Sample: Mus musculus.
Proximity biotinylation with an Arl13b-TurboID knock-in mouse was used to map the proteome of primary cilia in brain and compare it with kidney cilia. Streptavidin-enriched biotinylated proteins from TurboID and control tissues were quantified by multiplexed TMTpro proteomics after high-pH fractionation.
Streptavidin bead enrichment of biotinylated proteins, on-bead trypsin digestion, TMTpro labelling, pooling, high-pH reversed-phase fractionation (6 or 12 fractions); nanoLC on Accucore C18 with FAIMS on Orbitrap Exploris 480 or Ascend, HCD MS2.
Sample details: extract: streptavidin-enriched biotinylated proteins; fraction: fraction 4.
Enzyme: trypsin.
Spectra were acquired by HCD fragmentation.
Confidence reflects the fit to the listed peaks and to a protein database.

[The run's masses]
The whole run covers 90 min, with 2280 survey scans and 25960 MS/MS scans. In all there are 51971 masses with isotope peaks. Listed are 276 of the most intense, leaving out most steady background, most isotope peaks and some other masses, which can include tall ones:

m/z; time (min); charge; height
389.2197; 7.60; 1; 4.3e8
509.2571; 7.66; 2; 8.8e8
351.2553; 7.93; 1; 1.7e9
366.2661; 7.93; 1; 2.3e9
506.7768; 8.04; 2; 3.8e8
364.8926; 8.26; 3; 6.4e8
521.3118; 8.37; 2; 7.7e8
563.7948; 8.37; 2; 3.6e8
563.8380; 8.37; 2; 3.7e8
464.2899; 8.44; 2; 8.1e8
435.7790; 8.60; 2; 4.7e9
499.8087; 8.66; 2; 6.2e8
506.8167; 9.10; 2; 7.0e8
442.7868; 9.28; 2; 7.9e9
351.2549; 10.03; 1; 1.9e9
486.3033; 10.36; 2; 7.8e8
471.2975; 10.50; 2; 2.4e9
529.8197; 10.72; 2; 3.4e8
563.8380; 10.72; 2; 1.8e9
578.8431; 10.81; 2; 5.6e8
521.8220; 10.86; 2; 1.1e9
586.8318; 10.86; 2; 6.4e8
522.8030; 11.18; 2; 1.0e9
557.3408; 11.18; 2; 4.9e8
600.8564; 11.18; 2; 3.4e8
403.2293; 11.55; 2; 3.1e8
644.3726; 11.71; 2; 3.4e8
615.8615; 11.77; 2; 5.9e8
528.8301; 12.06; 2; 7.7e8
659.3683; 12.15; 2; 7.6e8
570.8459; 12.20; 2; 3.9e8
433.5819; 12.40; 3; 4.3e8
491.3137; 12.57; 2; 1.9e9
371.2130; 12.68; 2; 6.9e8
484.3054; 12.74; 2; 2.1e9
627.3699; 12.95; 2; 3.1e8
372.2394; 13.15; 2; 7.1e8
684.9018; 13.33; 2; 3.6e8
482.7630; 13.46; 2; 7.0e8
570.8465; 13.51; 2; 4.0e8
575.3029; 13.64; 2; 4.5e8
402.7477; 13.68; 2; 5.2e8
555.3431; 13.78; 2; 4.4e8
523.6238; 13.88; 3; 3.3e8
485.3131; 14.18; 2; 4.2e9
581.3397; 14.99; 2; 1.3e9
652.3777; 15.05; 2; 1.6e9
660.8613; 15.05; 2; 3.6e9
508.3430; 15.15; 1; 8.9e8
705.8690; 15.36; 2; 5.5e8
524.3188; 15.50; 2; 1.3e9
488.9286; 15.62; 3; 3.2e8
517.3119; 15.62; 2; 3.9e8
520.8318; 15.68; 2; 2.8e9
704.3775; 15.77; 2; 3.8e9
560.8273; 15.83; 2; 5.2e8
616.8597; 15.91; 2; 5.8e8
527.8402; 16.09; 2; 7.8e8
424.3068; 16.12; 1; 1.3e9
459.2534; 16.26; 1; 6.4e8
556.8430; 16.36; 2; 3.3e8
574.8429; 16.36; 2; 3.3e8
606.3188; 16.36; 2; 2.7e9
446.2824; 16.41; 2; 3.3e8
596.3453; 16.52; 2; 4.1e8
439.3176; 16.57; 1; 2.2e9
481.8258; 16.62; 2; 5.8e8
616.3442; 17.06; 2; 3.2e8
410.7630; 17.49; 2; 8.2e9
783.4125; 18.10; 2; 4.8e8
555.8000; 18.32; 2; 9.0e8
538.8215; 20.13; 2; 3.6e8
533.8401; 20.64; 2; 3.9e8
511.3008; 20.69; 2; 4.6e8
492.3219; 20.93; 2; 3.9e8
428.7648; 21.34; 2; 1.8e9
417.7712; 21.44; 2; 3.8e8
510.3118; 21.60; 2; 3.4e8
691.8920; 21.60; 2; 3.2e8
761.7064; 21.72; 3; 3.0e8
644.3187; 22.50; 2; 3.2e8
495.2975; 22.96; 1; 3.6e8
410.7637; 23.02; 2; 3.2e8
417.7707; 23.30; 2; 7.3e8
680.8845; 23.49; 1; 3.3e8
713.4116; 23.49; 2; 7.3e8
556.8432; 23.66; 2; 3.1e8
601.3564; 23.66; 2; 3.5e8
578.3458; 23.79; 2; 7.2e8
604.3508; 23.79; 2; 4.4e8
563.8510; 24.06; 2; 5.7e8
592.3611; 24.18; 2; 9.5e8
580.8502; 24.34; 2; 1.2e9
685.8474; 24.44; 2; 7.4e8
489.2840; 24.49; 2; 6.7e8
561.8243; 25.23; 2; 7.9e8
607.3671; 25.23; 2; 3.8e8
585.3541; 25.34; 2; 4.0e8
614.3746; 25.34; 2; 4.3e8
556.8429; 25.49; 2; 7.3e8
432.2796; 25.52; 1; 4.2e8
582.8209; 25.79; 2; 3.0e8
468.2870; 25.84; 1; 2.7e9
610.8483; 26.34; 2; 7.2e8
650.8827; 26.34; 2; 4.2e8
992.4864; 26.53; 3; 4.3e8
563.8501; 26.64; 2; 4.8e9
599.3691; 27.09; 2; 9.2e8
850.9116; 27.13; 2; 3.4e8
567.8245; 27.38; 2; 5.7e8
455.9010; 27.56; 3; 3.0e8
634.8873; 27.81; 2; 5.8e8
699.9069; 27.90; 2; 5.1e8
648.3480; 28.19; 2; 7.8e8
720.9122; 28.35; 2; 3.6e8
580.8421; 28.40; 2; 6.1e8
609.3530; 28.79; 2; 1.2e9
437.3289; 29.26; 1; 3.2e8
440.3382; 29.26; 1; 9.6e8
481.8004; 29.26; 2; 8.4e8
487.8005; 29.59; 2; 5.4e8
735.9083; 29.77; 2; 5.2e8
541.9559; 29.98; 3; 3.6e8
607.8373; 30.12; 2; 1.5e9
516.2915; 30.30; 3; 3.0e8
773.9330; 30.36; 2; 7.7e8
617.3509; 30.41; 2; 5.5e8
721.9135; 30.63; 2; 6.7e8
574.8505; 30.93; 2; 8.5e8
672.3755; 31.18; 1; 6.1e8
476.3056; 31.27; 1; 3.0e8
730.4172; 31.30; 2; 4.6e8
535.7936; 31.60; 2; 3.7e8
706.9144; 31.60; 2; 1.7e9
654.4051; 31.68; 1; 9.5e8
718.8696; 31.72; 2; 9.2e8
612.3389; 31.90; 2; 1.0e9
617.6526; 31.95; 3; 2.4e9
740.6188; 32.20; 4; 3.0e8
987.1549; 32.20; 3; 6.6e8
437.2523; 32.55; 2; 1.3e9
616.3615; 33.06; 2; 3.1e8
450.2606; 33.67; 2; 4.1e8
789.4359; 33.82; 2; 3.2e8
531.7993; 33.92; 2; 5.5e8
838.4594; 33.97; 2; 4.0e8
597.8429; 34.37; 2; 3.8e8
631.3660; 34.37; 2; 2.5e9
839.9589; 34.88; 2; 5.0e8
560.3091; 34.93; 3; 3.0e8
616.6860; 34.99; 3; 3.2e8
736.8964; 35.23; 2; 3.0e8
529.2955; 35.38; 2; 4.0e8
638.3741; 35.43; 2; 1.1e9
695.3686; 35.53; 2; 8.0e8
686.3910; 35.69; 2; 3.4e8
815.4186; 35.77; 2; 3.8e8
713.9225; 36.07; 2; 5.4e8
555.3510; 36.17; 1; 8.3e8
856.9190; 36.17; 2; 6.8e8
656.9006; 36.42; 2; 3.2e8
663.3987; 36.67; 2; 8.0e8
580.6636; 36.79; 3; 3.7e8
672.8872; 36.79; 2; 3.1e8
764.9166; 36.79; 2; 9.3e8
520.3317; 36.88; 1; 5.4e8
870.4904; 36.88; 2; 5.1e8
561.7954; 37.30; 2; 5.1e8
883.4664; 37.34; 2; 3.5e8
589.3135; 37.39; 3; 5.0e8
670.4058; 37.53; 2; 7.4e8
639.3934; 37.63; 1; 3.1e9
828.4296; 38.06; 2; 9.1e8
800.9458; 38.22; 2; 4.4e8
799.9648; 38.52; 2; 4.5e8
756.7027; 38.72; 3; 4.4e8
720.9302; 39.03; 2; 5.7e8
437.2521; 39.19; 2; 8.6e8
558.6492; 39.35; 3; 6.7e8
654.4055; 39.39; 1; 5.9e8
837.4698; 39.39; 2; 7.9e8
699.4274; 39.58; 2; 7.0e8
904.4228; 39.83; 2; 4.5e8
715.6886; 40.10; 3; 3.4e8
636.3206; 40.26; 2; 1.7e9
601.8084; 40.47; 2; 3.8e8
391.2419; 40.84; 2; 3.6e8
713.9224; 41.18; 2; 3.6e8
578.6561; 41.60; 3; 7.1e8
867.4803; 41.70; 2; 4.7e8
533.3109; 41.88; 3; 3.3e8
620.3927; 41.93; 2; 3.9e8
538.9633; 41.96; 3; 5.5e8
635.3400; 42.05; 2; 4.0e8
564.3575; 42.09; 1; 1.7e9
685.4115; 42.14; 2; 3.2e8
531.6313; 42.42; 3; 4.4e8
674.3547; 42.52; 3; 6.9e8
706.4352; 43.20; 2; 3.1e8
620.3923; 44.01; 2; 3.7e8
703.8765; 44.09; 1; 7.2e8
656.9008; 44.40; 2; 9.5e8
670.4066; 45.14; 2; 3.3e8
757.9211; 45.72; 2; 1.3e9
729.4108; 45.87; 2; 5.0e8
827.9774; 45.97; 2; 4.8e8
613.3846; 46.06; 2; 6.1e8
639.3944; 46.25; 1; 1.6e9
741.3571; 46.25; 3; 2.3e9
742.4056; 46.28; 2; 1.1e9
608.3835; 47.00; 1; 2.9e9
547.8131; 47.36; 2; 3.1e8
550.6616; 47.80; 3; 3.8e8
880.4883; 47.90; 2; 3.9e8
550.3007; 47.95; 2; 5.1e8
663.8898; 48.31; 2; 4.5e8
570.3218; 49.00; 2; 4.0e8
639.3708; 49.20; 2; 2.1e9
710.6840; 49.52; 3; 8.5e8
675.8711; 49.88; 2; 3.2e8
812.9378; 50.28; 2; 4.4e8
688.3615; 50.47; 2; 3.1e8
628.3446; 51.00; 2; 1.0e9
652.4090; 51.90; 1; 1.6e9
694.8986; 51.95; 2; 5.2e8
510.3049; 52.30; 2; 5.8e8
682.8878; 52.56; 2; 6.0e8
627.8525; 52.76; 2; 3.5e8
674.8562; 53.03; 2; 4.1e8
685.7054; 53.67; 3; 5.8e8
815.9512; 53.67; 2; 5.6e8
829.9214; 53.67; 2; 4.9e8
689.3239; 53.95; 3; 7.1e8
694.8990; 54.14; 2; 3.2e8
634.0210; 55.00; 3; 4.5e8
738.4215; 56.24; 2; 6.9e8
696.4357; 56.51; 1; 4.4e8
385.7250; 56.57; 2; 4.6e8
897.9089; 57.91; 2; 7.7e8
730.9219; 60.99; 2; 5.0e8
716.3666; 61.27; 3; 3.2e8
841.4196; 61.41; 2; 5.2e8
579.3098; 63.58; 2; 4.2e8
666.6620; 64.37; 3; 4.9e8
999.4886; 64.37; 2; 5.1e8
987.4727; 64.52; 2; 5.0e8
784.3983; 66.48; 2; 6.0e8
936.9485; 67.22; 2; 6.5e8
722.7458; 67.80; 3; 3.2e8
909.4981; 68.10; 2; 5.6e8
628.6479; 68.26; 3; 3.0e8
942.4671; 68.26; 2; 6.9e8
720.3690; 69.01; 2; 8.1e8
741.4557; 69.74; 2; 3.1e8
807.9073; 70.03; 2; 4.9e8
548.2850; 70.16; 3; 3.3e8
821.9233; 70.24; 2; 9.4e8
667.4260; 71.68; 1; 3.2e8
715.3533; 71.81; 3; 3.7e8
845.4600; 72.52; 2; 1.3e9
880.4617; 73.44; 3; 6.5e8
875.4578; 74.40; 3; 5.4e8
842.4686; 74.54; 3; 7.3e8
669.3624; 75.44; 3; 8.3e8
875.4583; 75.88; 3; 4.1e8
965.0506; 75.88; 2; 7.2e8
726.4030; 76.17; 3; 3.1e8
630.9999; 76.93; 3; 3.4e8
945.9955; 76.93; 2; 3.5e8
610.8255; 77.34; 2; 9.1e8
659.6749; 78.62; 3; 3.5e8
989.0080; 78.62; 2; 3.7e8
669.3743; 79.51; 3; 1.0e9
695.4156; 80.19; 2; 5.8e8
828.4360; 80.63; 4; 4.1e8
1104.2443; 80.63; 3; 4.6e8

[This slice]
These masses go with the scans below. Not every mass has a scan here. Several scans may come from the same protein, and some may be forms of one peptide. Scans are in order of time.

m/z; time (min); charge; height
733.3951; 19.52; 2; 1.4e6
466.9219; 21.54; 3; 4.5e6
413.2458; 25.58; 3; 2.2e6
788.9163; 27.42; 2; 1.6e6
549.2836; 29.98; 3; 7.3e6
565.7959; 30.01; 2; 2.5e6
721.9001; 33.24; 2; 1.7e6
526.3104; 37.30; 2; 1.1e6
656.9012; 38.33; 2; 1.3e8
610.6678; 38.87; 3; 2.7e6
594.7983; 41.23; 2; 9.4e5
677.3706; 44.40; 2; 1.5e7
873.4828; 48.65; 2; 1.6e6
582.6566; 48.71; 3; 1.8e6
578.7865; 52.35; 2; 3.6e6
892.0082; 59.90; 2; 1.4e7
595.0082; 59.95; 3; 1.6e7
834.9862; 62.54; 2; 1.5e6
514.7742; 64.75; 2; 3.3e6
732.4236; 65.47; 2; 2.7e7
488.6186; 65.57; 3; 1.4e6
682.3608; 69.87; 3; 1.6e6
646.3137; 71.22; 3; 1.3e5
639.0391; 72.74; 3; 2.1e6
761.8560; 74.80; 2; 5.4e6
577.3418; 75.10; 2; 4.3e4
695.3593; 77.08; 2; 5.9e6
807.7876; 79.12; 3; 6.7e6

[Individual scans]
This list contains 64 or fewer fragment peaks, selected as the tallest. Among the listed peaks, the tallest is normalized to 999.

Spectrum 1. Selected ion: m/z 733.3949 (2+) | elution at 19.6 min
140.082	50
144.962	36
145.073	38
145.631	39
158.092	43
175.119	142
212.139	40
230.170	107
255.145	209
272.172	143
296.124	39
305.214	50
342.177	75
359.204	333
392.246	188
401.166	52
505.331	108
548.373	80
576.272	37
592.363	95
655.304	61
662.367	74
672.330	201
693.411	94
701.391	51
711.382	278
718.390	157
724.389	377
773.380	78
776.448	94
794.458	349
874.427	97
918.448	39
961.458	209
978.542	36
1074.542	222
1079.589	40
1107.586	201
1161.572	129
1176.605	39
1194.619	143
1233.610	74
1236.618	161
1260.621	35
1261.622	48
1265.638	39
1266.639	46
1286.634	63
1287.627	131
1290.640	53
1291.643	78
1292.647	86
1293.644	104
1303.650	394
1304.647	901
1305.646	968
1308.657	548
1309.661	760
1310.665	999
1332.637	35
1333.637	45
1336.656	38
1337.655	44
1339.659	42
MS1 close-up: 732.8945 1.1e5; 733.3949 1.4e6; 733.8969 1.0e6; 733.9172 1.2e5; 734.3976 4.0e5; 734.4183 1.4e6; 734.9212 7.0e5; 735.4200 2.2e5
Candidate peptides:
1. (+304.21)-SLSTTPSESPR, 0.99
Source protein: Gephyrin (Gphn, Q8BUV3)
Ions assigned: y(1) (175.119), y(2) (272.172), y(3) (359.204), y(6) (672.330), y(7) (773.380), y(8) (874.427), y(9) (961.458), y(10) (1074.542), b(1) (392.246), b(2) (505.331), b(3) (592.363), b(4) (693.411), b(5) (794.458), b(7) (978.542), b(8) (1107.586), b(9) (1194.619), y(1)-NH3 (158.092), y(2)-NH3 (255.145), y(3)-NH3 (342.177), y(6)-NH3 (655.304), b(5)-H2O (776.448), b(9)-H2O (1176.605), a(8) (1079.589), precursor-H2O^2 (724.389), PSES internal (401.166), whole tag (305.214)

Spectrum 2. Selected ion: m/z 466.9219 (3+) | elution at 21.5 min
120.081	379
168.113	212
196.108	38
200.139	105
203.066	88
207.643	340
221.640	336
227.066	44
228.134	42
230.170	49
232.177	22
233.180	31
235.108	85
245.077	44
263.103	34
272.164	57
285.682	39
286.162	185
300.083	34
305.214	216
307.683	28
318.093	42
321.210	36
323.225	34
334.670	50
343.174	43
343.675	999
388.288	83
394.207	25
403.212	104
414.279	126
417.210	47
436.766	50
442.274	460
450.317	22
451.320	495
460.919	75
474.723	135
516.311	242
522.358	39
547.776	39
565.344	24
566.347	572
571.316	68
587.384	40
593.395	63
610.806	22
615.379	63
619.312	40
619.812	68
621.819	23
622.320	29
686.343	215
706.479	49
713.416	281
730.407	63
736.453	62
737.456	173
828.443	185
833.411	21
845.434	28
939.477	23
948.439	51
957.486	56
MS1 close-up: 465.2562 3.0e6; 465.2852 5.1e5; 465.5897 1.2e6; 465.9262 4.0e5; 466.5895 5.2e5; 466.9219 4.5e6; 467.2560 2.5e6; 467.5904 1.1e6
Candidate peptides: no reliable match

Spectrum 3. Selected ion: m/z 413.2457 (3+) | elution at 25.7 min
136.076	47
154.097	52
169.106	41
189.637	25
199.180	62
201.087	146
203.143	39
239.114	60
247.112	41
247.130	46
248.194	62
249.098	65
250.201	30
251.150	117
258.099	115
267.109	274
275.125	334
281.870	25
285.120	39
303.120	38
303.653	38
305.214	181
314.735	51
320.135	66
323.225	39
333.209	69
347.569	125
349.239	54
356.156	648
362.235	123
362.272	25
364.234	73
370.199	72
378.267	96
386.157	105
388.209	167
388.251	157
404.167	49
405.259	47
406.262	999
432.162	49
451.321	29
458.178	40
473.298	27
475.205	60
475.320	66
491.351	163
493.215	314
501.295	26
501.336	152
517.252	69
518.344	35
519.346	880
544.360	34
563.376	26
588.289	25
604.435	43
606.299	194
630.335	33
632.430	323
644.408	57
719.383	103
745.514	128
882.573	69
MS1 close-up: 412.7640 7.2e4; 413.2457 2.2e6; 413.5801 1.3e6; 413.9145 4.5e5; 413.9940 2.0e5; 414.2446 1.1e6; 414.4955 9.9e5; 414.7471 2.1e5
Candidate peptides:
1. (+304.21)-TIIIHHEA, 0.99
Source protein: SLIT-ROBO Rho GTPase-activating protein 3 (Srgap3, Q812A2)
Ions assigned: y(3) (356.156), y(4) (493.215), y(4)^2 (247.112), y(5) (606.299), y(5)^2 (303.653), y(6) (719.383), b(1) (406.262), b(2) (519.346), b(3) (632.430), b(4) (745.514), b(5) (882.573), y(2)-H2O (201.087), y(4)-H2O (475.205), y(5)-H2O (588.289), b(2)-H2O (501.336), a(1) (378.267), a(2) (491.351), a(3) (604.435), HE-CO internal (239.114), HH-CO internal (247.130), HE-H2O internal (249.098), IH internal (251.150), HE internal (267.109), HH internal (275.125), IIH internal (364.234), HHE-H2O internal (386.157), IHH internal (388.209), HHE internal (404.167), IIHH internal (501.295), IHHE internal (517.252), whole tag (305.214)

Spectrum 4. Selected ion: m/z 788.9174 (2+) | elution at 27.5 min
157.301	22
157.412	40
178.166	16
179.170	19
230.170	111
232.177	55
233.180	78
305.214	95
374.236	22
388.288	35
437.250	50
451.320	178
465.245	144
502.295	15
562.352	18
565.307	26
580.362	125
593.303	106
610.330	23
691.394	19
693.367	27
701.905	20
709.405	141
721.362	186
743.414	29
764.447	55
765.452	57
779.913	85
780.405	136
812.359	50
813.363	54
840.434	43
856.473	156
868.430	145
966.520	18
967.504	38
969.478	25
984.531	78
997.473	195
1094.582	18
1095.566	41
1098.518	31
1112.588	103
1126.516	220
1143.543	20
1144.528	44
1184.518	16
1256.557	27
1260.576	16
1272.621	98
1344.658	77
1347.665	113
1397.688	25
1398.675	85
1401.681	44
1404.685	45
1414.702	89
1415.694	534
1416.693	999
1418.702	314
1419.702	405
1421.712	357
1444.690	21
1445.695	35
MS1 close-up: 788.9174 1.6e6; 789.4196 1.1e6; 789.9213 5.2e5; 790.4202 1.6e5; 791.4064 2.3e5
Candidate peptides:
1. (+304.21)-C(+57.02)QQFEEK(+304.21), 0.99
Source protein: Protein kinase C and casein kinase substrate in neurons protein 1 (Pacsin1, Q61644) (or a close relative)
Ions assigned: y(1) (451.320), y(2) (580.362), y(3) (709.405), y(4) (856.473), y(5) (984.531), y(6) (1112.588), b(1) (465.245), b(2) (593.303), b(3) (721.362), b(4) (868.430), b(5) (997.473), b(6) (1126.516), y(2)-H2O (562.352), y(3)-H2O (691.394), y(5)-H2O (966.520), y(5)-NH3 (967.504), y(6)-H2O (1094.582), y(6)-NH3 (1095.566), a(1) (437.250), a(2) (565.307), a(3) (693.367), a(4) (840.434), a(5) (969.478), a(6) (1098.518), precursor-H2O^2 (779.913), precursor-NH3^2 (780.405), whole tag (305.214)

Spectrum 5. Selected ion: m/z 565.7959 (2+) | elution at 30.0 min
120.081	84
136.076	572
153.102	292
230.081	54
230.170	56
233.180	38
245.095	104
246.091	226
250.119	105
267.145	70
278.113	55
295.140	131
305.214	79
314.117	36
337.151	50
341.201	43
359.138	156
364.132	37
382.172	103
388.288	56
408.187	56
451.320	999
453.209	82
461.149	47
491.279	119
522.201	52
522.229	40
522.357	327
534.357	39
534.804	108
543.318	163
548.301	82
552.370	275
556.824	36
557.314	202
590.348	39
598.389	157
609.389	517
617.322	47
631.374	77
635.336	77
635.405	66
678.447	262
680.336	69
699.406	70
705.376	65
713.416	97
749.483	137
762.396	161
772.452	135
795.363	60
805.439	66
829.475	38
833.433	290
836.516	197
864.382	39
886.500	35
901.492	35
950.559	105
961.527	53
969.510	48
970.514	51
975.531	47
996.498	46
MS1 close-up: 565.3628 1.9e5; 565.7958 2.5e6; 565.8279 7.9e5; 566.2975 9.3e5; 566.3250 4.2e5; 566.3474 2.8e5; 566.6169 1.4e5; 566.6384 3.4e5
Candidate peptides:
1. (+42.01)-AMNYSAK(+304.21), 0.98
Source protein: Cell cycle control protein 50A (Tmem30a, Q8VEK0)
Ions assigned: y(1) (451.320), y(2) (522.357), y(3) (609.389), y(4) (772.452), y(5) (886.500), b(2) (245.095), b(3) (359.138), b(4) (522.201), Imm-Y (136.076), whole tag (305.214)

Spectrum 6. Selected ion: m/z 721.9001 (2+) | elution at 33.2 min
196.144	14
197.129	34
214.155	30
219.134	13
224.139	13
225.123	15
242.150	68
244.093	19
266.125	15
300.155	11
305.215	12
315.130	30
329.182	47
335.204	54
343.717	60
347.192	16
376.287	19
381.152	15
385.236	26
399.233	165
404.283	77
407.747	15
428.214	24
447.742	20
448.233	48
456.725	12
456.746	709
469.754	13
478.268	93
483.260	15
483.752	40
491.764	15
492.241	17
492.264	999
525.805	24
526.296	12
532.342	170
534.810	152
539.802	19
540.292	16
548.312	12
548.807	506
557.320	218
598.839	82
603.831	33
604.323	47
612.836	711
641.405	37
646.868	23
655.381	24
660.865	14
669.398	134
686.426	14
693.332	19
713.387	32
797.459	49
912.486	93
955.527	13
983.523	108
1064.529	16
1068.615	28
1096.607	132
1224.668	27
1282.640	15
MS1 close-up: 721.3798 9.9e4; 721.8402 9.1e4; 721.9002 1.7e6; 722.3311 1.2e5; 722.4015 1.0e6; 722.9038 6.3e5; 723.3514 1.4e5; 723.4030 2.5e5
Candidate peptides:
1. (+304.21)-VQHQDALQIS, 0.99
Source protein: Importin subunit beta-1 (Kpnb1, P70168)
Ions assigned: y(2) (219.134), y(3) (347.192), b(1) (404.283), b(2) (532.342), b(3) (669.398), b(4) (797.459), b(5) (912.486), b(5)^2 (456.746), b(6) (983.523), b(6)^2 (492.264), b(7) (1096.607), b(7)^2 (548.807), b(8) (1224.668), b(8)^2 (612.836), y(3)-H2O (329.182), b(5)-H2O^2 (447.742), b(5)-NH3^2 (448.233), b(6)-H2O^2 (483.260), b(6)-NH3^2 (483.752), b(7)-H2O^2 (539.802), b(7)-NH3^2 (540.292), b(8)-H2O^2 (603.831), b(8)-NH3^2 (604.323), b(9)-NH3^2 (660.865), a(1) (376.287), a(3) (641.405), a(6) (955.527), a(7) (1068.615), precursor-NH3^2 (713.387), LQ-CO internal (214.155), LQ internal (242.150), QD internal (244.093), QH internal (266.125), DAL internal (300.155), QDA internal (315.130), HQD internal (381.152), QDAL internal (428.214), whole tag (305.215)

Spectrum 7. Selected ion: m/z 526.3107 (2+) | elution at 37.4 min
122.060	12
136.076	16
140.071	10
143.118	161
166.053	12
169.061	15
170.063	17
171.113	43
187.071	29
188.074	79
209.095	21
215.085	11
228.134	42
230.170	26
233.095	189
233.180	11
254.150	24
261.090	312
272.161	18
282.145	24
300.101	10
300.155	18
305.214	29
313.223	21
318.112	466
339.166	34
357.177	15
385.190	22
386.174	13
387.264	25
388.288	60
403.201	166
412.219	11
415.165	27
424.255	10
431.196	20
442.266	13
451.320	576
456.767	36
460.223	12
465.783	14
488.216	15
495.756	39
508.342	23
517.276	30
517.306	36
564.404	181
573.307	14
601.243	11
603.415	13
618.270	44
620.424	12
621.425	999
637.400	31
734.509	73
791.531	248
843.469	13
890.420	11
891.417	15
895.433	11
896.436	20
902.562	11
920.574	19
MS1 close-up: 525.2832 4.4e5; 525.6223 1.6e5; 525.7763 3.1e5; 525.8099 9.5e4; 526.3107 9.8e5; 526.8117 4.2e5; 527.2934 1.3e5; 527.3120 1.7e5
Candidate peptides:
1. MEGIGLK(+304.21), 0.99
Source protein: PRA1 family protein 3 (Arl6ip5, Q8R5J9)
Ions assigned: y(1) (451.320), y(2) (564.404), y(3) (621.425), y(4) (734.509), y(5) (791.531), y(6) (920.574), b(2) (261.090), b(3) (318.112), b(4) (431.196), b(5) (488.216), y(3)-H2O (603.415), y(6)-H2O (902.562), b(3)-H2O (300.101), a(2) (233.095), a(4) (403.201), a(5) (460.223), precursor-H2O^2 (517.306), GI-CO internal (143.118), EG-H2O internal (169.061), GI internal (171.113), EG internal (187.071), GIG internal (228.134), EGI-H2O internal (282.145), EGI internal (300.155), EGIG internal (357.177), whole tag (305.214)

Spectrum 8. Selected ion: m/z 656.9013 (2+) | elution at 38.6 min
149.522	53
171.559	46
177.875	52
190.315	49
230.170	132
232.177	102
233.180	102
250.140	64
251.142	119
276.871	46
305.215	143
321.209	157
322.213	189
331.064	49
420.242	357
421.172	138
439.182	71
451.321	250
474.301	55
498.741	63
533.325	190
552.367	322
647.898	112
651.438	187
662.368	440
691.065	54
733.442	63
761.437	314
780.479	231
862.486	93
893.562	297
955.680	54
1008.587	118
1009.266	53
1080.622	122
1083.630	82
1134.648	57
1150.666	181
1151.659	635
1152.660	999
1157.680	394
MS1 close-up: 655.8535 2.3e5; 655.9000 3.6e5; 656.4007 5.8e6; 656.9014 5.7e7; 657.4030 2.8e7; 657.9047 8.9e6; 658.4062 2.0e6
Candidate peptides: unknown

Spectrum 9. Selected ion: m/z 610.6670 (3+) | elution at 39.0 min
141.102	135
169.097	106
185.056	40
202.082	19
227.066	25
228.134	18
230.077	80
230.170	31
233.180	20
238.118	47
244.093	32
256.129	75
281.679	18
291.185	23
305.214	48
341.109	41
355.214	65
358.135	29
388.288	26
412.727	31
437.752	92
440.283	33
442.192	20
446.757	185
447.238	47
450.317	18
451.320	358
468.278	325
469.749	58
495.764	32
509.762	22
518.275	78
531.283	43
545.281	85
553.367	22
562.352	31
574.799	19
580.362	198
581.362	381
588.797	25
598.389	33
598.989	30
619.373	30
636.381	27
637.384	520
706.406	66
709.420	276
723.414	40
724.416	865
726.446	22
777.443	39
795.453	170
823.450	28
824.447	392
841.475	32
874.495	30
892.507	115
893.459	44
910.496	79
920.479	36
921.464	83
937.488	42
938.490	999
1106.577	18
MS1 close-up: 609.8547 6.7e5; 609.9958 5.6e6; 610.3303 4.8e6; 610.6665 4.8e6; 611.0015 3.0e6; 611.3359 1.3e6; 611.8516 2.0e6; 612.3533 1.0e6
Candidate peptides:
1. (+304.21)-YLQDNPASGEK(+304.21), 0.99
Source protein: Lanosterol 14-alpha demethylase (Cyp51a1, Q8K0C4)
Ions assigned: y(1) (451.320), y(2) (580.362), y(3) (637.384), y(4) (724.416), y(5) (795.453), y(6) (892.507), y(6)^2 (446.757), b(1) (468.278), b(2) (581.362), b(3) (709.420), b(4) (824.447), b(5) (938.490), b(7) (1106.577), y(2)-H2O (562.352), y(2)-H2O^2 (281.679), y(3)-H2O (619.373), y(4)-H2O (706.406), y(5)-H2O (777.443), y(6)-H2O (874.495), y(6)-H2O^2 (437.752), b(5)-H2O (920.479), b(5)-NH3 (921.464), a(1) (440.283), a(2) (553.367), a(5) (910.496), PA-CO internal (141.102), PA internal (169.097), DN-CO internal (202.082), DN internal (230.077), PAS-H2O internal (238.118), QD internal (244.093), PAS internal (256.129), QDN internal (358.135), PASGE internal (442.192), whole tag (305.214)

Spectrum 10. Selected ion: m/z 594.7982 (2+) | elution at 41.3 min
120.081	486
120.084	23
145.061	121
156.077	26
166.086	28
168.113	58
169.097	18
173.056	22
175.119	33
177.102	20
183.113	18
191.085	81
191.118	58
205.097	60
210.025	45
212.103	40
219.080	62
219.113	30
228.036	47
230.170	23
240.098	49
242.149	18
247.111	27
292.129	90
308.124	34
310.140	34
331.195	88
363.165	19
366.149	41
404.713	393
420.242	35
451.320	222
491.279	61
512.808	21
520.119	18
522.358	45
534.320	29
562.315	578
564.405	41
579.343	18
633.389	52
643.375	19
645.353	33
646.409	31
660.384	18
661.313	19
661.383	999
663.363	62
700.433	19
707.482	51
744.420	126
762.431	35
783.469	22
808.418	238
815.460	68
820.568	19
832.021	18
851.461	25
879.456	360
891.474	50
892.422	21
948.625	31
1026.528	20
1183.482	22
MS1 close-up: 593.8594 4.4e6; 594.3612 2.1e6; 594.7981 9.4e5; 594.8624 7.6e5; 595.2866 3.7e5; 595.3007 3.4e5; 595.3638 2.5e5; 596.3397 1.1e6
Candidate peptides:
1. (+304.21)-DAAVM(+15.99)AFGS, 0.99
Source protein: Importin subunit beta-1 (Kpnb1, P70168)
Ions assigned: y(3) (310.140), b(1) (420.242), b(2) (491.279), b(3) (562.315), b(4) (661.383), b(5) (808.418), b(6) (879.456), b(7) (1026.528), y(2)-H2O (145.061), y(3)-H2O (292.129), y(4)-H2O (363.165), b(4)-H2O (643.375), b(5)-CH4SO (744.420), b(6)-CH4SO (815.460), a(3) (534.320), a(4) (633.389), a(6) (851.461), FG-CO internal (177.102), M(+15.99)A-CO internal (191.085), AF-CO internal (191.118), FG internal (205.097), M(+15.99)A internal (219.080), AF internal (219.113), AAV internal (242.149), VM(+15.99) internal (247.111), M(+15.99)AF internal (366.149), Imm-F (120.081)

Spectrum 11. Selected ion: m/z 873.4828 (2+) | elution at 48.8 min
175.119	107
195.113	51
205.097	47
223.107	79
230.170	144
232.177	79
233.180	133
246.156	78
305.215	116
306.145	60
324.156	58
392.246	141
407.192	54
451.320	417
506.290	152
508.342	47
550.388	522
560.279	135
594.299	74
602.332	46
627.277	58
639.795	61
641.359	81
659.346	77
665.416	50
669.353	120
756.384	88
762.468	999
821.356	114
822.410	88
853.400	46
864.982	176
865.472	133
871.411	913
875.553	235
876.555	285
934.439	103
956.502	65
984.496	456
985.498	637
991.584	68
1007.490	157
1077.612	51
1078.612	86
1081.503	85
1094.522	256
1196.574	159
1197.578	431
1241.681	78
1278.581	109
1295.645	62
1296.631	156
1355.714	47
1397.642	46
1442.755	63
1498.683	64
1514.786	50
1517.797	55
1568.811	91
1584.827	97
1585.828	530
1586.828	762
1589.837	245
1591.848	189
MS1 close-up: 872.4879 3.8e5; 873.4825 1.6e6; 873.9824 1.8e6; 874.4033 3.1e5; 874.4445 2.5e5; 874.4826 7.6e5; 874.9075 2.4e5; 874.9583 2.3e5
Candidate peptides:
1. (+304.21)-SNYSDIPDVK(+304.21), 0.99
Source protein: Volume-regulated anion channel subunit LRRC8B (Lrrc8b, Q5DU41)
Ions assigned: y(1) (451.320), y(2) (550.388), y(3) (665.416), y(4) (762.468), y(5) (875.553), y(7) (1077.612), b(1) (392.246), b(2) (506.290), b(3) (669.353), b(4) (756.384), b(5) (871.411), b(6) (984.496), b(8) (1196.574), b(9) (1295.645), b(5)-H2O (853.400), a(3) (641.359), a(6) (956.502), whole tag (305.215)

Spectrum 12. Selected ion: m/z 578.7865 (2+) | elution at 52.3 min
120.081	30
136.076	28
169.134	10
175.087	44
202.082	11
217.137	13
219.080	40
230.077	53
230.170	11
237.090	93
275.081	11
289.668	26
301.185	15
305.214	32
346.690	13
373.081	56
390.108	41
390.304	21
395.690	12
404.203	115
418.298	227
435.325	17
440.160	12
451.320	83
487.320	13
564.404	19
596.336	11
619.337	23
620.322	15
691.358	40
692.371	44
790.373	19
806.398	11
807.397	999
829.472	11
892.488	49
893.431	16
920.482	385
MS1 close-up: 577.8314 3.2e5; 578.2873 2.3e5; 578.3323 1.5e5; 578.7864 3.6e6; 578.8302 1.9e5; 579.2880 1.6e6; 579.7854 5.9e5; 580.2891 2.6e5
Candidate peptides:
1. (+304.21)-LC(+57.02)NDLMS, 0.95
Source protein: Protein kinase C and casein kinase substrate in neurons protein 1 (Pacsin1, Q61644)
Ions assigned: y(2) (237.090), b(1) (418.298), b(3) (692.371), b(4) (807.397), b(5) (920.482), y(2)-H2O (219.080), b(4)-NH3 (790.373), a(1) (390.304), a(5) (892.488), ND-CO internal (202.082), ND internal (230.077), C(+57.02)N internal (275.081), C(+57.02)ND internal (390.108), whole tag (305.214)

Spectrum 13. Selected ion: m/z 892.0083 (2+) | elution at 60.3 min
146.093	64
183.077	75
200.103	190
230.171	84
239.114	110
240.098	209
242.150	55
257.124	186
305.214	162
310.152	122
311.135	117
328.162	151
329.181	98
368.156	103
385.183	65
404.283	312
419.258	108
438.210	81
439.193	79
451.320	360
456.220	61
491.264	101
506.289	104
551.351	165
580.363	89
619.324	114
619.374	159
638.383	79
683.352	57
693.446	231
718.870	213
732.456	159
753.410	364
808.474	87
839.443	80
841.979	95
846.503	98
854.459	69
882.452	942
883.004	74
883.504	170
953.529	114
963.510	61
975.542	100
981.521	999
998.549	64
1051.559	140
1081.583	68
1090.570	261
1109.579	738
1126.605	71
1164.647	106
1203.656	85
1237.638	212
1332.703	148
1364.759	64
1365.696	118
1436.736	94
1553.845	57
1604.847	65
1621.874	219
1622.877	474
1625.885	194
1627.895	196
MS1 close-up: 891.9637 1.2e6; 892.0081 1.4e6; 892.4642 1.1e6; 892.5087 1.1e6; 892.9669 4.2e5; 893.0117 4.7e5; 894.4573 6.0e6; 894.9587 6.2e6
Candidate peptides:
1. (+304.21)-NSLLNEDLEK(+304.21), 0.99
Source protein: Protein kinase C and casein kinase substrate in neurons protein 1 (Pacsin1, Q61644)
Ions assigned: y(1) (451.320), y(2) (580.363), y(3) (693.446), y(4) (808.474), y(6) (1051.559), y(7) (1164.647), y(9) (1364.759), b(1) (419.258), b(2) (506.289), b(3) (619.374), b(4) (732.456), b(5) (846.503), b(6) (975.542), b(7) (1090.570), b(8) (1203.656), b(9) (1332.703), precursor-H2O^2 (883.004), precursor-NH3^2 (883.504), whole tag (305.214)

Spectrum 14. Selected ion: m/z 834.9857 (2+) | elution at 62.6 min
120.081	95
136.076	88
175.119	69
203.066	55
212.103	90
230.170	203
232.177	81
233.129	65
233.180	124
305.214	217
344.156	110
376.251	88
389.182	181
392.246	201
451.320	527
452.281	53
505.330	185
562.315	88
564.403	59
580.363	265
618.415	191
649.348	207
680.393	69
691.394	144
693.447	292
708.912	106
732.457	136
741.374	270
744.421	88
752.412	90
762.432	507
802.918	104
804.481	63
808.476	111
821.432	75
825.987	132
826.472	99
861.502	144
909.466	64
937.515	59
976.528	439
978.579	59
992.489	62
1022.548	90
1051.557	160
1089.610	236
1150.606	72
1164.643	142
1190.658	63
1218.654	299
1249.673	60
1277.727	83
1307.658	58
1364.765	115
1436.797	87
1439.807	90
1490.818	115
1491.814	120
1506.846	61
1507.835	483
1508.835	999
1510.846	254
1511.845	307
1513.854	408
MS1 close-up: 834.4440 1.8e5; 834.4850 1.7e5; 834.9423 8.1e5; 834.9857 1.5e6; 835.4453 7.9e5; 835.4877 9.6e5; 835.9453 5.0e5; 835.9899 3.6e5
Relative to scan 13, this peptide measures about 114.05 Da lighter. Recurring here: that scan's y(1), y(2), y(3), y(4), y(6) and y(7). Moved by the same mass: that scan's b(2) to 392.246 (b(1) here), b(3) to 505.330 (b(2) here), b(4) to 618.415 (b(3) here), b(5) to 732.457 (b(4) here), b(6) to 861.502 (b(5) here).
Candidate peptides:
1. (+304.21)-SLLNEDLEK(+304.21), 0.99
Source protein: Protein kinase C and casein kinase substrate in neurons protein 1 (Pacsin1, Q61644)
Ions assigned: y(1) (451.320), y(2) (580.363), y(3) (693.447), y(4) (808.476), y(5) (937.515), y(6) (1051.557), y(7) (1164.643), y(8) (1277.727), b(1) (392.246), b(2) (505.330), b(3) (618.415), b(4) (732.457), b(5) (861.502), b(6) (976.528), b(7) (1089.610), b(8) (1218.654), a(8) (1190.658), precursor-H2O^2 (825.987), precursor-NH3^2 (826.472), whole tag (305.214)

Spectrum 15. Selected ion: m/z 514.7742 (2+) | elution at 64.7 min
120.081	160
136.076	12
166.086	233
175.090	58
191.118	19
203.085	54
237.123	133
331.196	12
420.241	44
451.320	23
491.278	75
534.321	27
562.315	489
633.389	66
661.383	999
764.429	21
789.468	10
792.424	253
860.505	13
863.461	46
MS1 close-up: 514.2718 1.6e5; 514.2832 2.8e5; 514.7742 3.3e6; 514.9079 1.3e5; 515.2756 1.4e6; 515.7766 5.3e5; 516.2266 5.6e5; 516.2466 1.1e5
Against scan 10, the neutral mass is about 160.05 Da lighter. Recurring here: that scan's b(1), b(2), b(3) and b(4).
Candidate peptides:
1. (+304.21)-DAAVMAF, 0.99
Source protein: Importin subunit beta-1 (Kpnb1, P70168)
Ions assigned: y(1) (166.086), y(2) (237.123), b(1) (420.241), b(2) (491.278), b(3) (562.315), b(4) (661.383), b(5) (792.424), b(6) (863.461), a(3) (534.321), a(4) (633.389), a(5) (764.429), MA-CO internal (175.090), MA internal (203.085), Imm-F (120.081)

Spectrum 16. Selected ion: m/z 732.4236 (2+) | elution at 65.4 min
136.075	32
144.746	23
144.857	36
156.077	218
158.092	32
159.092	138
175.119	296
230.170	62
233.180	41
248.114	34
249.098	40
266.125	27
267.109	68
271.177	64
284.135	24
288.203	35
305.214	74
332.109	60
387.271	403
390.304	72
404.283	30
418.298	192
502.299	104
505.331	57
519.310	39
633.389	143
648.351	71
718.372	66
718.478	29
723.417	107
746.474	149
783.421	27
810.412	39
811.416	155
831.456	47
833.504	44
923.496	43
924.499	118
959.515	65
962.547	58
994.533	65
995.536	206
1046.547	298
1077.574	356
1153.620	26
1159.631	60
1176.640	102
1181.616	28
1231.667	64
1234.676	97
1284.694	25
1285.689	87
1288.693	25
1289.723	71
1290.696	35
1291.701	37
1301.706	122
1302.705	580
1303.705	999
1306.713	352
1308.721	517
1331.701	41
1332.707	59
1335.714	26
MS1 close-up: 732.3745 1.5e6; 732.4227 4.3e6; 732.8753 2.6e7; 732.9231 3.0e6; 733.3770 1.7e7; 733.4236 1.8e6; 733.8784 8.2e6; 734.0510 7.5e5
Candidate peptides:
1. (+304.21)-LSQISEDVIR, 0.99
Source protein: SLIT-ROBO Rho GTPase-activating protein 3 (Srgap3, Q812A2)
Ions assigned: y(1) (175.119), y(2) (288.203), y(3) (387.271), y(4) (502.299), y(6) (718.372), y(7) (831.456), y(8) (959.515), y(9) (1046.547), b(1) (418.298), b(2) (505.331), b(3) (633.389), b(4) (746.474), b(5) (833.504), b(6) (962.547), b(7) (1077.574), b(8) (1176.640), b(9) (1289.723), y(1)-NH3 (158.092), y(2)-NH3 (271.177), a(1) (390.304), a(4) (718.478), precursor-H2O^2 (723.417), SED internal (332.109), whole tag (305.214)

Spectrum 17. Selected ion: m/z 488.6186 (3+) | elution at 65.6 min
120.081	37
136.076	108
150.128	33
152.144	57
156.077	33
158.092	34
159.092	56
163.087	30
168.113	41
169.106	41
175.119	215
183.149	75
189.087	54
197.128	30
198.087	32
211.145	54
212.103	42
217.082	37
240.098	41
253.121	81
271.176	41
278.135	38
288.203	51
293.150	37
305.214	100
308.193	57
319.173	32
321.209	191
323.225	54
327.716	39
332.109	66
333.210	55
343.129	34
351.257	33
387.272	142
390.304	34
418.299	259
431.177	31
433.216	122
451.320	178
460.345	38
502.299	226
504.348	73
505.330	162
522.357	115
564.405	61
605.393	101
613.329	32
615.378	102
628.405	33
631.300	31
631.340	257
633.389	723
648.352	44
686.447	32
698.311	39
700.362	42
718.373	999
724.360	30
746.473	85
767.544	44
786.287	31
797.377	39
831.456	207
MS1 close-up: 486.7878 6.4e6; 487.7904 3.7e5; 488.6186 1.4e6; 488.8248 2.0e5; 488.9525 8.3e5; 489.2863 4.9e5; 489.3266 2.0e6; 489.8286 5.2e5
Same neutral mass as scan 16, in a different charge state and at about the same time. Shared peaks include that scan's b(3), b(4), y(1), y(2), y(3), y(4), y(6) and y(7).
Candidate peptides:
1. (+304.21)-LSQISEDVIR, 0.99
Source protein: SLIT-ROBO Rho GTPase-activating protein 3 (Srgap3, Q812A2)
Ions assigned: y(1) (175.119), y(2) (288.203), y(3) (387.272), y(4) (502.299), y(5) (631.340), y(6) (718.373), y(7) (831.456), b(1) (418.299), b(2) (505.330), b(3) (633.389), b(4) (746.473), y(1)-NH3 (158.092), y(2)-NH3 (271.176), y(5)-H2O (613.329), y(6)-H2O (700.362), b(3)-H2O (615.378), a(1) (390.304), a(3) (605.393), SE-CO internal (189.087), SE internal (217.082), SED internal (332.109), SEDV internal (431.177), whole tag (305.214)

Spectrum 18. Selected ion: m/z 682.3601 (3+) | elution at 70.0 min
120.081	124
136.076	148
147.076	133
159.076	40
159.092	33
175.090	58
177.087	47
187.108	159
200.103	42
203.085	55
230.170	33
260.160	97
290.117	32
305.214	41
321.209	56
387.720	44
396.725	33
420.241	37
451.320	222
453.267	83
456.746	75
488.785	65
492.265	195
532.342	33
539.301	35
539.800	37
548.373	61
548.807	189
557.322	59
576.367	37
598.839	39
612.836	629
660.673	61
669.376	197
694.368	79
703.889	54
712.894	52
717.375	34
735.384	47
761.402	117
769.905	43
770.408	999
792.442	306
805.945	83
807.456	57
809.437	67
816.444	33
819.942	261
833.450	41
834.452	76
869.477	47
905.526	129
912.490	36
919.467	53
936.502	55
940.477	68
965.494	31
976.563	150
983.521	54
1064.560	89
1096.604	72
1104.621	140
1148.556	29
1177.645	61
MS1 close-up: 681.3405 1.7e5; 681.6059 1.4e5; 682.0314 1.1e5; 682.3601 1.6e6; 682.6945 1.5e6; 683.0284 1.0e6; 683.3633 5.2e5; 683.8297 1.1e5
Compared with scan 6, this peptide measures about 602.27 Da heavier. Shared peaks include scan 6's b(2), b(5), b(5)^2, b(6), b(6)^2, b(7), b(7)^2 and b(8)^2.
Candidate peptides:
1. (+304.21)-VQHQDALQISDVVMAS, 0.99
Source protein: Importin subunit beta-1 (Kpnb1, P70168)
Ions assigned: y(2) (177.087), b(2) (532.342), b(5) (912.490), b(5)^2 (456.746), b(6) (983.521), b(6)^2 (492.265), b(7) (1096.604), b(7)^2 (548.807), b(8)^2 (612.836), b(9)^2 (669.376), b(10)^2 (712.894), b(11)^2 (770.408), b(12)^2 (819.942), b(13)^2 (869.477), y(2)-H2O (159.076), y(3)-H2O (290.117), b(7)-H2O^2 (539.800), b(10)-H2O^2 (703.889), b(11)-H2O^2 (761.402), MA-CO internal (175.090), MA internal (203.085), whole tag (305.214)

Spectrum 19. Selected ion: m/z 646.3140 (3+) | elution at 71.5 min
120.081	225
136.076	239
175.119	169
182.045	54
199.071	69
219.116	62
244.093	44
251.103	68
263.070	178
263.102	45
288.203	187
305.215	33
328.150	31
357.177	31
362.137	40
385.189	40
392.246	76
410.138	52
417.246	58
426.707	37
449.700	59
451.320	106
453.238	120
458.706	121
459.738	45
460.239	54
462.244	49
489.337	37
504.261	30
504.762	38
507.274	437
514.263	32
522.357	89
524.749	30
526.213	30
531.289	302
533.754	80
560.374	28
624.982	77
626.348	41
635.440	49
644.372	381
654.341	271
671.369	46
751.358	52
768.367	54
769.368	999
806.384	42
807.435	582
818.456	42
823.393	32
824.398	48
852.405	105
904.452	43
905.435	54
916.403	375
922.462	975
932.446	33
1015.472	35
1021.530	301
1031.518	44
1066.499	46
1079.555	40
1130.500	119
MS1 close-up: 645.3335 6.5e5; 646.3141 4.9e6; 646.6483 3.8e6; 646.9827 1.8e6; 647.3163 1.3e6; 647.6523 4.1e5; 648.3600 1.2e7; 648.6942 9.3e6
Candidate peptides:
1. (+304.21)-SDFDM(+15.99)VDYLNELR, 0.99
Source protein: Importin subunit beta-1 (Kpnb1, P70168)
Ions assigned: y(1) (175.119), y(2) (288.203), y(3) (417.246), y(4) (531.289), y(5) (644.372), y(6) (807.435), y(7) (922.462), y(8) (1021.530), b(1) (392.246), b(2) (507.274), b(3) (654.341), b(4) (769.368), b(5) (916.403), b(6) (1015.472), b(7) (1130.500), y(4)-NH3 (514.263), y(7)-H2O (904.452), y(7)-NH3 (905.435), b(4)-H2O (751.358), b(5)-CH4SO (852.405), b(7)-CH4SO (1066.499), a(3) (626.348), precursor-CH4SO^3 (624.982), NE internal (244.093), DM(+15.99) internal (263.070), DF internal (263.102), LNE internal (357.177), DM(+15.99)V internal (362.137), FDM(+15.99) internal (410.138), Imm-F (120.081), Imm-Y (136.076), whole tag (305.215)

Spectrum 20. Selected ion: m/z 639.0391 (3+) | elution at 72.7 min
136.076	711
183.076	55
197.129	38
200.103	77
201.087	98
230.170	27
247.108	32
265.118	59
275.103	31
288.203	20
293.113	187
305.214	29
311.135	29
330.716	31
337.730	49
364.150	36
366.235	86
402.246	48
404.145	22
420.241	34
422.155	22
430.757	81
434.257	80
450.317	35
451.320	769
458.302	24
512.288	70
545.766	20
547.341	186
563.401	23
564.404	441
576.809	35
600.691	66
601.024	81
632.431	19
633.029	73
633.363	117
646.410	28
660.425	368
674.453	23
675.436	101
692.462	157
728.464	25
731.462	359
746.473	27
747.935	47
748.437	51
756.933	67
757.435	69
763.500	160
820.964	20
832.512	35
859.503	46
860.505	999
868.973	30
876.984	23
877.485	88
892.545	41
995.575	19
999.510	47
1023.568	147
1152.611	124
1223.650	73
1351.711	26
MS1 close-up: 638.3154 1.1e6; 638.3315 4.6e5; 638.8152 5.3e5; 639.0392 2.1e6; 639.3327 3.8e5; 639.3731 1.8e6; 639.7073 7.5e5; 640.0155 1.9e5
Candidate peptides:
1. (+304.21)-EIIAEYEAQIK(+304.21), 0.99
Source protein: SLIT-ROBO Rho GTPase-activating protein 3 (Srgap3, Q812A2)
Ions assigned: y(1) (451.320), y(2) (564.404), y(3) (692.462), y(4) (763.500), y(5) (892.545), b(1) (434.257), b(2) (547.341), b(3) (660.425), b(4) (731.462), b(5) (860.505), b(6) (1023.568), b(7) (1152.611), b(8) (1223.650), b(9) (1351.711), y(3)-H2O (674.453), y(3)-NH3 (675.436), y(4)-NH3 (746.473), a(3) (632.431), a(5) (832.512), a(6) (995.575), precursor-NH3^3 (633.363), AE-H2O internal (183.076), AQ internal (200.103), AE internal (201.087), EY-CO internal (265.118), EY-H2O internal (275.103), EY internal (293.113), AEY internal (364.150), EYE-H2O internal (404.145), EYE internal (422.155), Imm-Y (136.076), whole tag (305.214)

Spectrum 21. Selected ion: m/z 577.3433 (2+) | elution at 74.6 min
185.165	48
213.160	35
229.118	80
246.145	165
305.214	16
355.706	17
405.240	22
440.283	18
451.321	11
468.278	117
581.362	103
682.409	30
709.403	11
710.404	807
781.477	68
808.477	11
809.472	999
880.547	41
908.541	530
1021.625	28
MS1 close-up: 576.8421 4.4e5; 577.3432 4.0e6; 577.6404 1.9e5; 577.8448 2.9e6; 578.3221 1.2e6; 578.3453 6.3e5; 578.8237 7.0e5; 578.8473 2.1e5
Candidate peptides:
1. (+304.21)-YLEVVLN, 0.99
Source protein: Importin subunit beta-1 (Kpnb1, P70168)
Ions assigned: y(2) (246.145), b(1) (468.278), b(2) (581.362), b(3) (710.404), b(4) (809.472), b(5) (908.541), b(6) (1021.625), y(2)-NH3 (229.118), a(1) (440.283), a(3) (682.409), a(4) (781.477), a(5) (880.547), VL-CO internal (185.165), VL internal (213.160), whole tag (305.214)

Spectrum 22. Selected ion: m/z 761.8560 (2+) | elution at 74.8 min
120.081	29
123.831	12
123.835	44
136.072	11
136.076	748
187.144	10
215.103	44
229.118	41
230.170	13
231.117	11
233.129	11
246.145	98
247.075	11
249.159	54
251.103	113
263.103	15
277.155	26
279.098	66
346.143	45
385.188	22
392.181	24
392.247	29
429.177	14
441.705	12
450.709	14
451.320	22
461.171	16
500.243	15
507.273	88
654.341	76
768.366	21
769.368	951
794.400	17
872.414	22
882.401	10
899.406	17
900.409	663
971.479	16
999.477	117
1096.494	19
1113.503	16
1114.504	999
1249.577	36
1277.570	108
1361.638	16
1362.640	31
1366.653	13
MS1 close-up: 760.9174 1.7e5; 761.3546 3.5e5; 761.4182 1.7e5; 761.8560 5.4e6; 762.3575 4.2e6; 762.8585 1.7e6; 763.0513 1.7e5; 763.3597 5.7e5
Against scan 19, this peptide measures about 414.22 Da lighter. Recurring here: scan 19's b(1), b(2), b(3) and b(4).
Candidate peptides:
1. (+304.21)-SDFDMVDYLN, 0.99
Source protein: Importin subunit beta-1 (Kpnb1, P70168)
Ions assigned: y(2) (246.145), b(1) (392.247), b(2) (507.273), b(3) (654.341), b(4) (769.368), b(5) (900.409), b(6) (999.477), b(7) (1114.504), b(8) (1277.570), y(2)-NH3 (229.118), y(3)-NH3 (392.181), b(5)-H2O (882.401), b(7)-H2O (1096.494), a(5) (872.414), a(6) (971.479), a(8) (1249.577), VD internal (215.103), MV internal (231.117), DM internal (247.075), YL-CO internal (249.159), DY-CO internal (251.103), DF internal (263.103), YL internal (277.155), DY internal (279.098), DMV internal (346.143), DMVD internal (461.171), Imm-F (120.081), Imm-Y (136.076)

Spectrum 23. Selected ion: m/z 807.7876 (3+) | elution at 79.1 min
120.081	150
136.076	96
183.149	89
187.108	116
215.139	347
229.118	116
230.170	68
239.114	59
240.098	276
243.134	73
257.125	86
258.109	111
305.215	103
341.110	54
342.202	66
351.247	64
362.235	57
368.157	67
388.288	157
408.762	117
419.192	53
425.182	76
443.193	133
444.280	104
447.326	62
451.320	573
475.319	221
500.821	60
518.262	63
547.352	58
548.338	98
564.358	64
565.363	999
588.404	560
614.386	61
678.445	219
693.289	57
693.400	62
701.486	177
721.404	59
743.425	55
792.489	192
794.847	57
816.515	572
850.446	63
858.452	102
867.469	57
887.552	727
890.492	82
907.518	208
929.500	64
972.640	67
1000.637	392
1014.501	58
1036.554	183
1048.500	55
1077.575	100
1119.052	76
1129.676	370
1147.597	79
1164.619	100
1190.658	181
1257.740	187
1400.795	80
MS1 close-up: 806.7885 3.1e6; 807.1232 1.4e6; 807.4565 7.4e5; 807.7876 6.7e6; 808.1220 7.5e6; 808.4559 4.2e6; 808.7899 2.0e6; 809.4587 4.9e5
Candidate peptides:
1. (+304.21)-GIILDALEQQEDNINK(+304.21), 0.99
Source protein: PRA1 family protein 3 (Arl6ip5, Q8R5J9)
Ions assigned: y(1) (451.320), y(2) (565.363), y(3) (678.445), y(4) (792.489), y(5) (907.518), y(6) (1036.554), y(7) (1164.619), b(1) (362.235), b(2) (475.319), b(3) (588.404), b(4) (701.486), b(5) (816.515), b(6) (887.552), b(7) (1000.637), b(8) (1129.676), b(9) (1257.740), y(2)-H2O (547.352), y(2)-NH3 (548.338), y(5)-NH3 (890.492), y(7)-NH3 (1147.597), a(2) (447.326), a(7) (972.640), LE-CO internal (215.139), LD internal (229.118), EQ-H2O internal (240.098), LE internal (243.134), QQ internal (257.125), EQ internal (258.109), ILD internal (342.202), whole tag (305.215)

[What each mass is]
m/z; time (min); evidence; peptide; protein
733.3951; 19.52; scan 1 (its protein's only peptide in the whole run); (+304.21)-SLSTTPSESPR; Gphn (rests on one peptide)
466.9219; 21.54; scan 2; not assigned; -
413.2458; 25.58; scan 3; (+304.21)-TIIIHHEA; Srgap3
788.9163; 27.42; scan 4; (+304.21)-C(+57.02)QQFEEK(+304.21); Pacsin1 (or a close relative)
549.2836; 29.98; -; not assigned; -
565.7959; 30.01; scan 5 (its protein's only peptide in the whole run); (+42.01)-AMNYSAK(+304.21); Tmem30a (rests on one peptide)
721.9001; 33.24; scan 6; (+304.21)-VQHQDALQIS; Kpnb1
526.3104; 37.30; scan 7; MEGIGLK(+304.21); Arl6ip5
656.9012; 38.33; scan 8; not assigned; -
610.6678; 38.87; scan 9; (+304.21)-YLQDNPASGEK(+304.21); Cyp51a1
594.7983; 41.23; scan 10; (+304.21)-DAAVM(+15.99)AFGS; Kpnb1
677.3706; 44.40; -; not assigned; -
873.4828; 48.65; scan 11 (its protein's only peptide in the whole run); (+304.21)-SNYSDIPDVK(+304.21); Lrrc8b (rests on one peptide)
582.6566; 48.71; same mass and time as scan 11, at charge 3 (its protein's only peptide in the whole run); (+304.21)-SNYSDIPDVK(+304.21); Lrrc8b (rests on one peptide)
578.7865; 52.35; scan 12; (+304.21)-LC(+57.02)NDLMS; Pacsin1
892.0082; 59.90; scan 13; (+304.21)-NSLLNEDLEK(+304.21); Pacsin1
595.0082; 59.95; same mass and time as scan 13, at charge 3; (+304.21)-NSLLNEDLEK(+304.21); Pacsin1
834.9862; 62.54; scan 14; (+304.21)-SLLNEDLEK(+304.21); Pacsin1
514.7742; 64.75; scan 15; (+304.21)-DAAVMAF; Kpnb1
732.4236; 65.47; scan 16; (+304.21)-LSQISEDVIR; Srgap3
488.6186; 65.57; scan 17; (+304.21)-LSQISEDVIR; Srgap3
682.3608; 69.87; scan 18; (+304.21)-VQHQDALQISDVVMAS; Kpnb1
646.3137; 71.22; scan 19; (+304.21)-SDFDM(+15.99)VDYLNELR; Kpnb1
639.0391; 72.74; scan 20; (+304.21)-EIIAEYEAQIK(+304.21); Srgap3
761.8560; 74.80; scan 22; (+304.21)-SDFDMVDYLN; Kpnb1
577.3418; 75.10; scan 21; (+304.21)-YLEVVLN; Kpnb1
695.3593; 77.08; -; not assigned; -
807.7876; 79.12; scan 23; (+304.21)-GIILDALEQQEDNINK(+304.21); Arl6ip5

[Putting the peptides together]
- Scans 3, 16, 17 and 20: 3 peptides of SLIT-ROBO Rho GTPase-activating protein 3 (Srgap3, Q812A2). These scans cover residues 12-22, 128-137 and 685-692 of its 1099 residues.
- Scans 4, 12, 13 and 14: 4 peptides of Protein kinase C and casein kinase substrate in neurons protein 1 (Pacsin1, Q61644). These scans cover residues 35-41, 100-109 and 231-237 of its 441 residues. 1 of the peptides could also come from a close relative.
- Scans 6, 10, 15, 18, 19, 21 and 22: 7 peptides of Importin subunit beta-1 (Kpnb1, P70168). These scans cover residues 384-392, 595-610, 731-737 and 750-762 of its 876 residues.
- Scans 7 and 23: 2 peptides of PRA1 family protein 3 (Arl6ip5, Q8R5J9). These scans cover residues 152-158 and 163-178 of its 188 residues.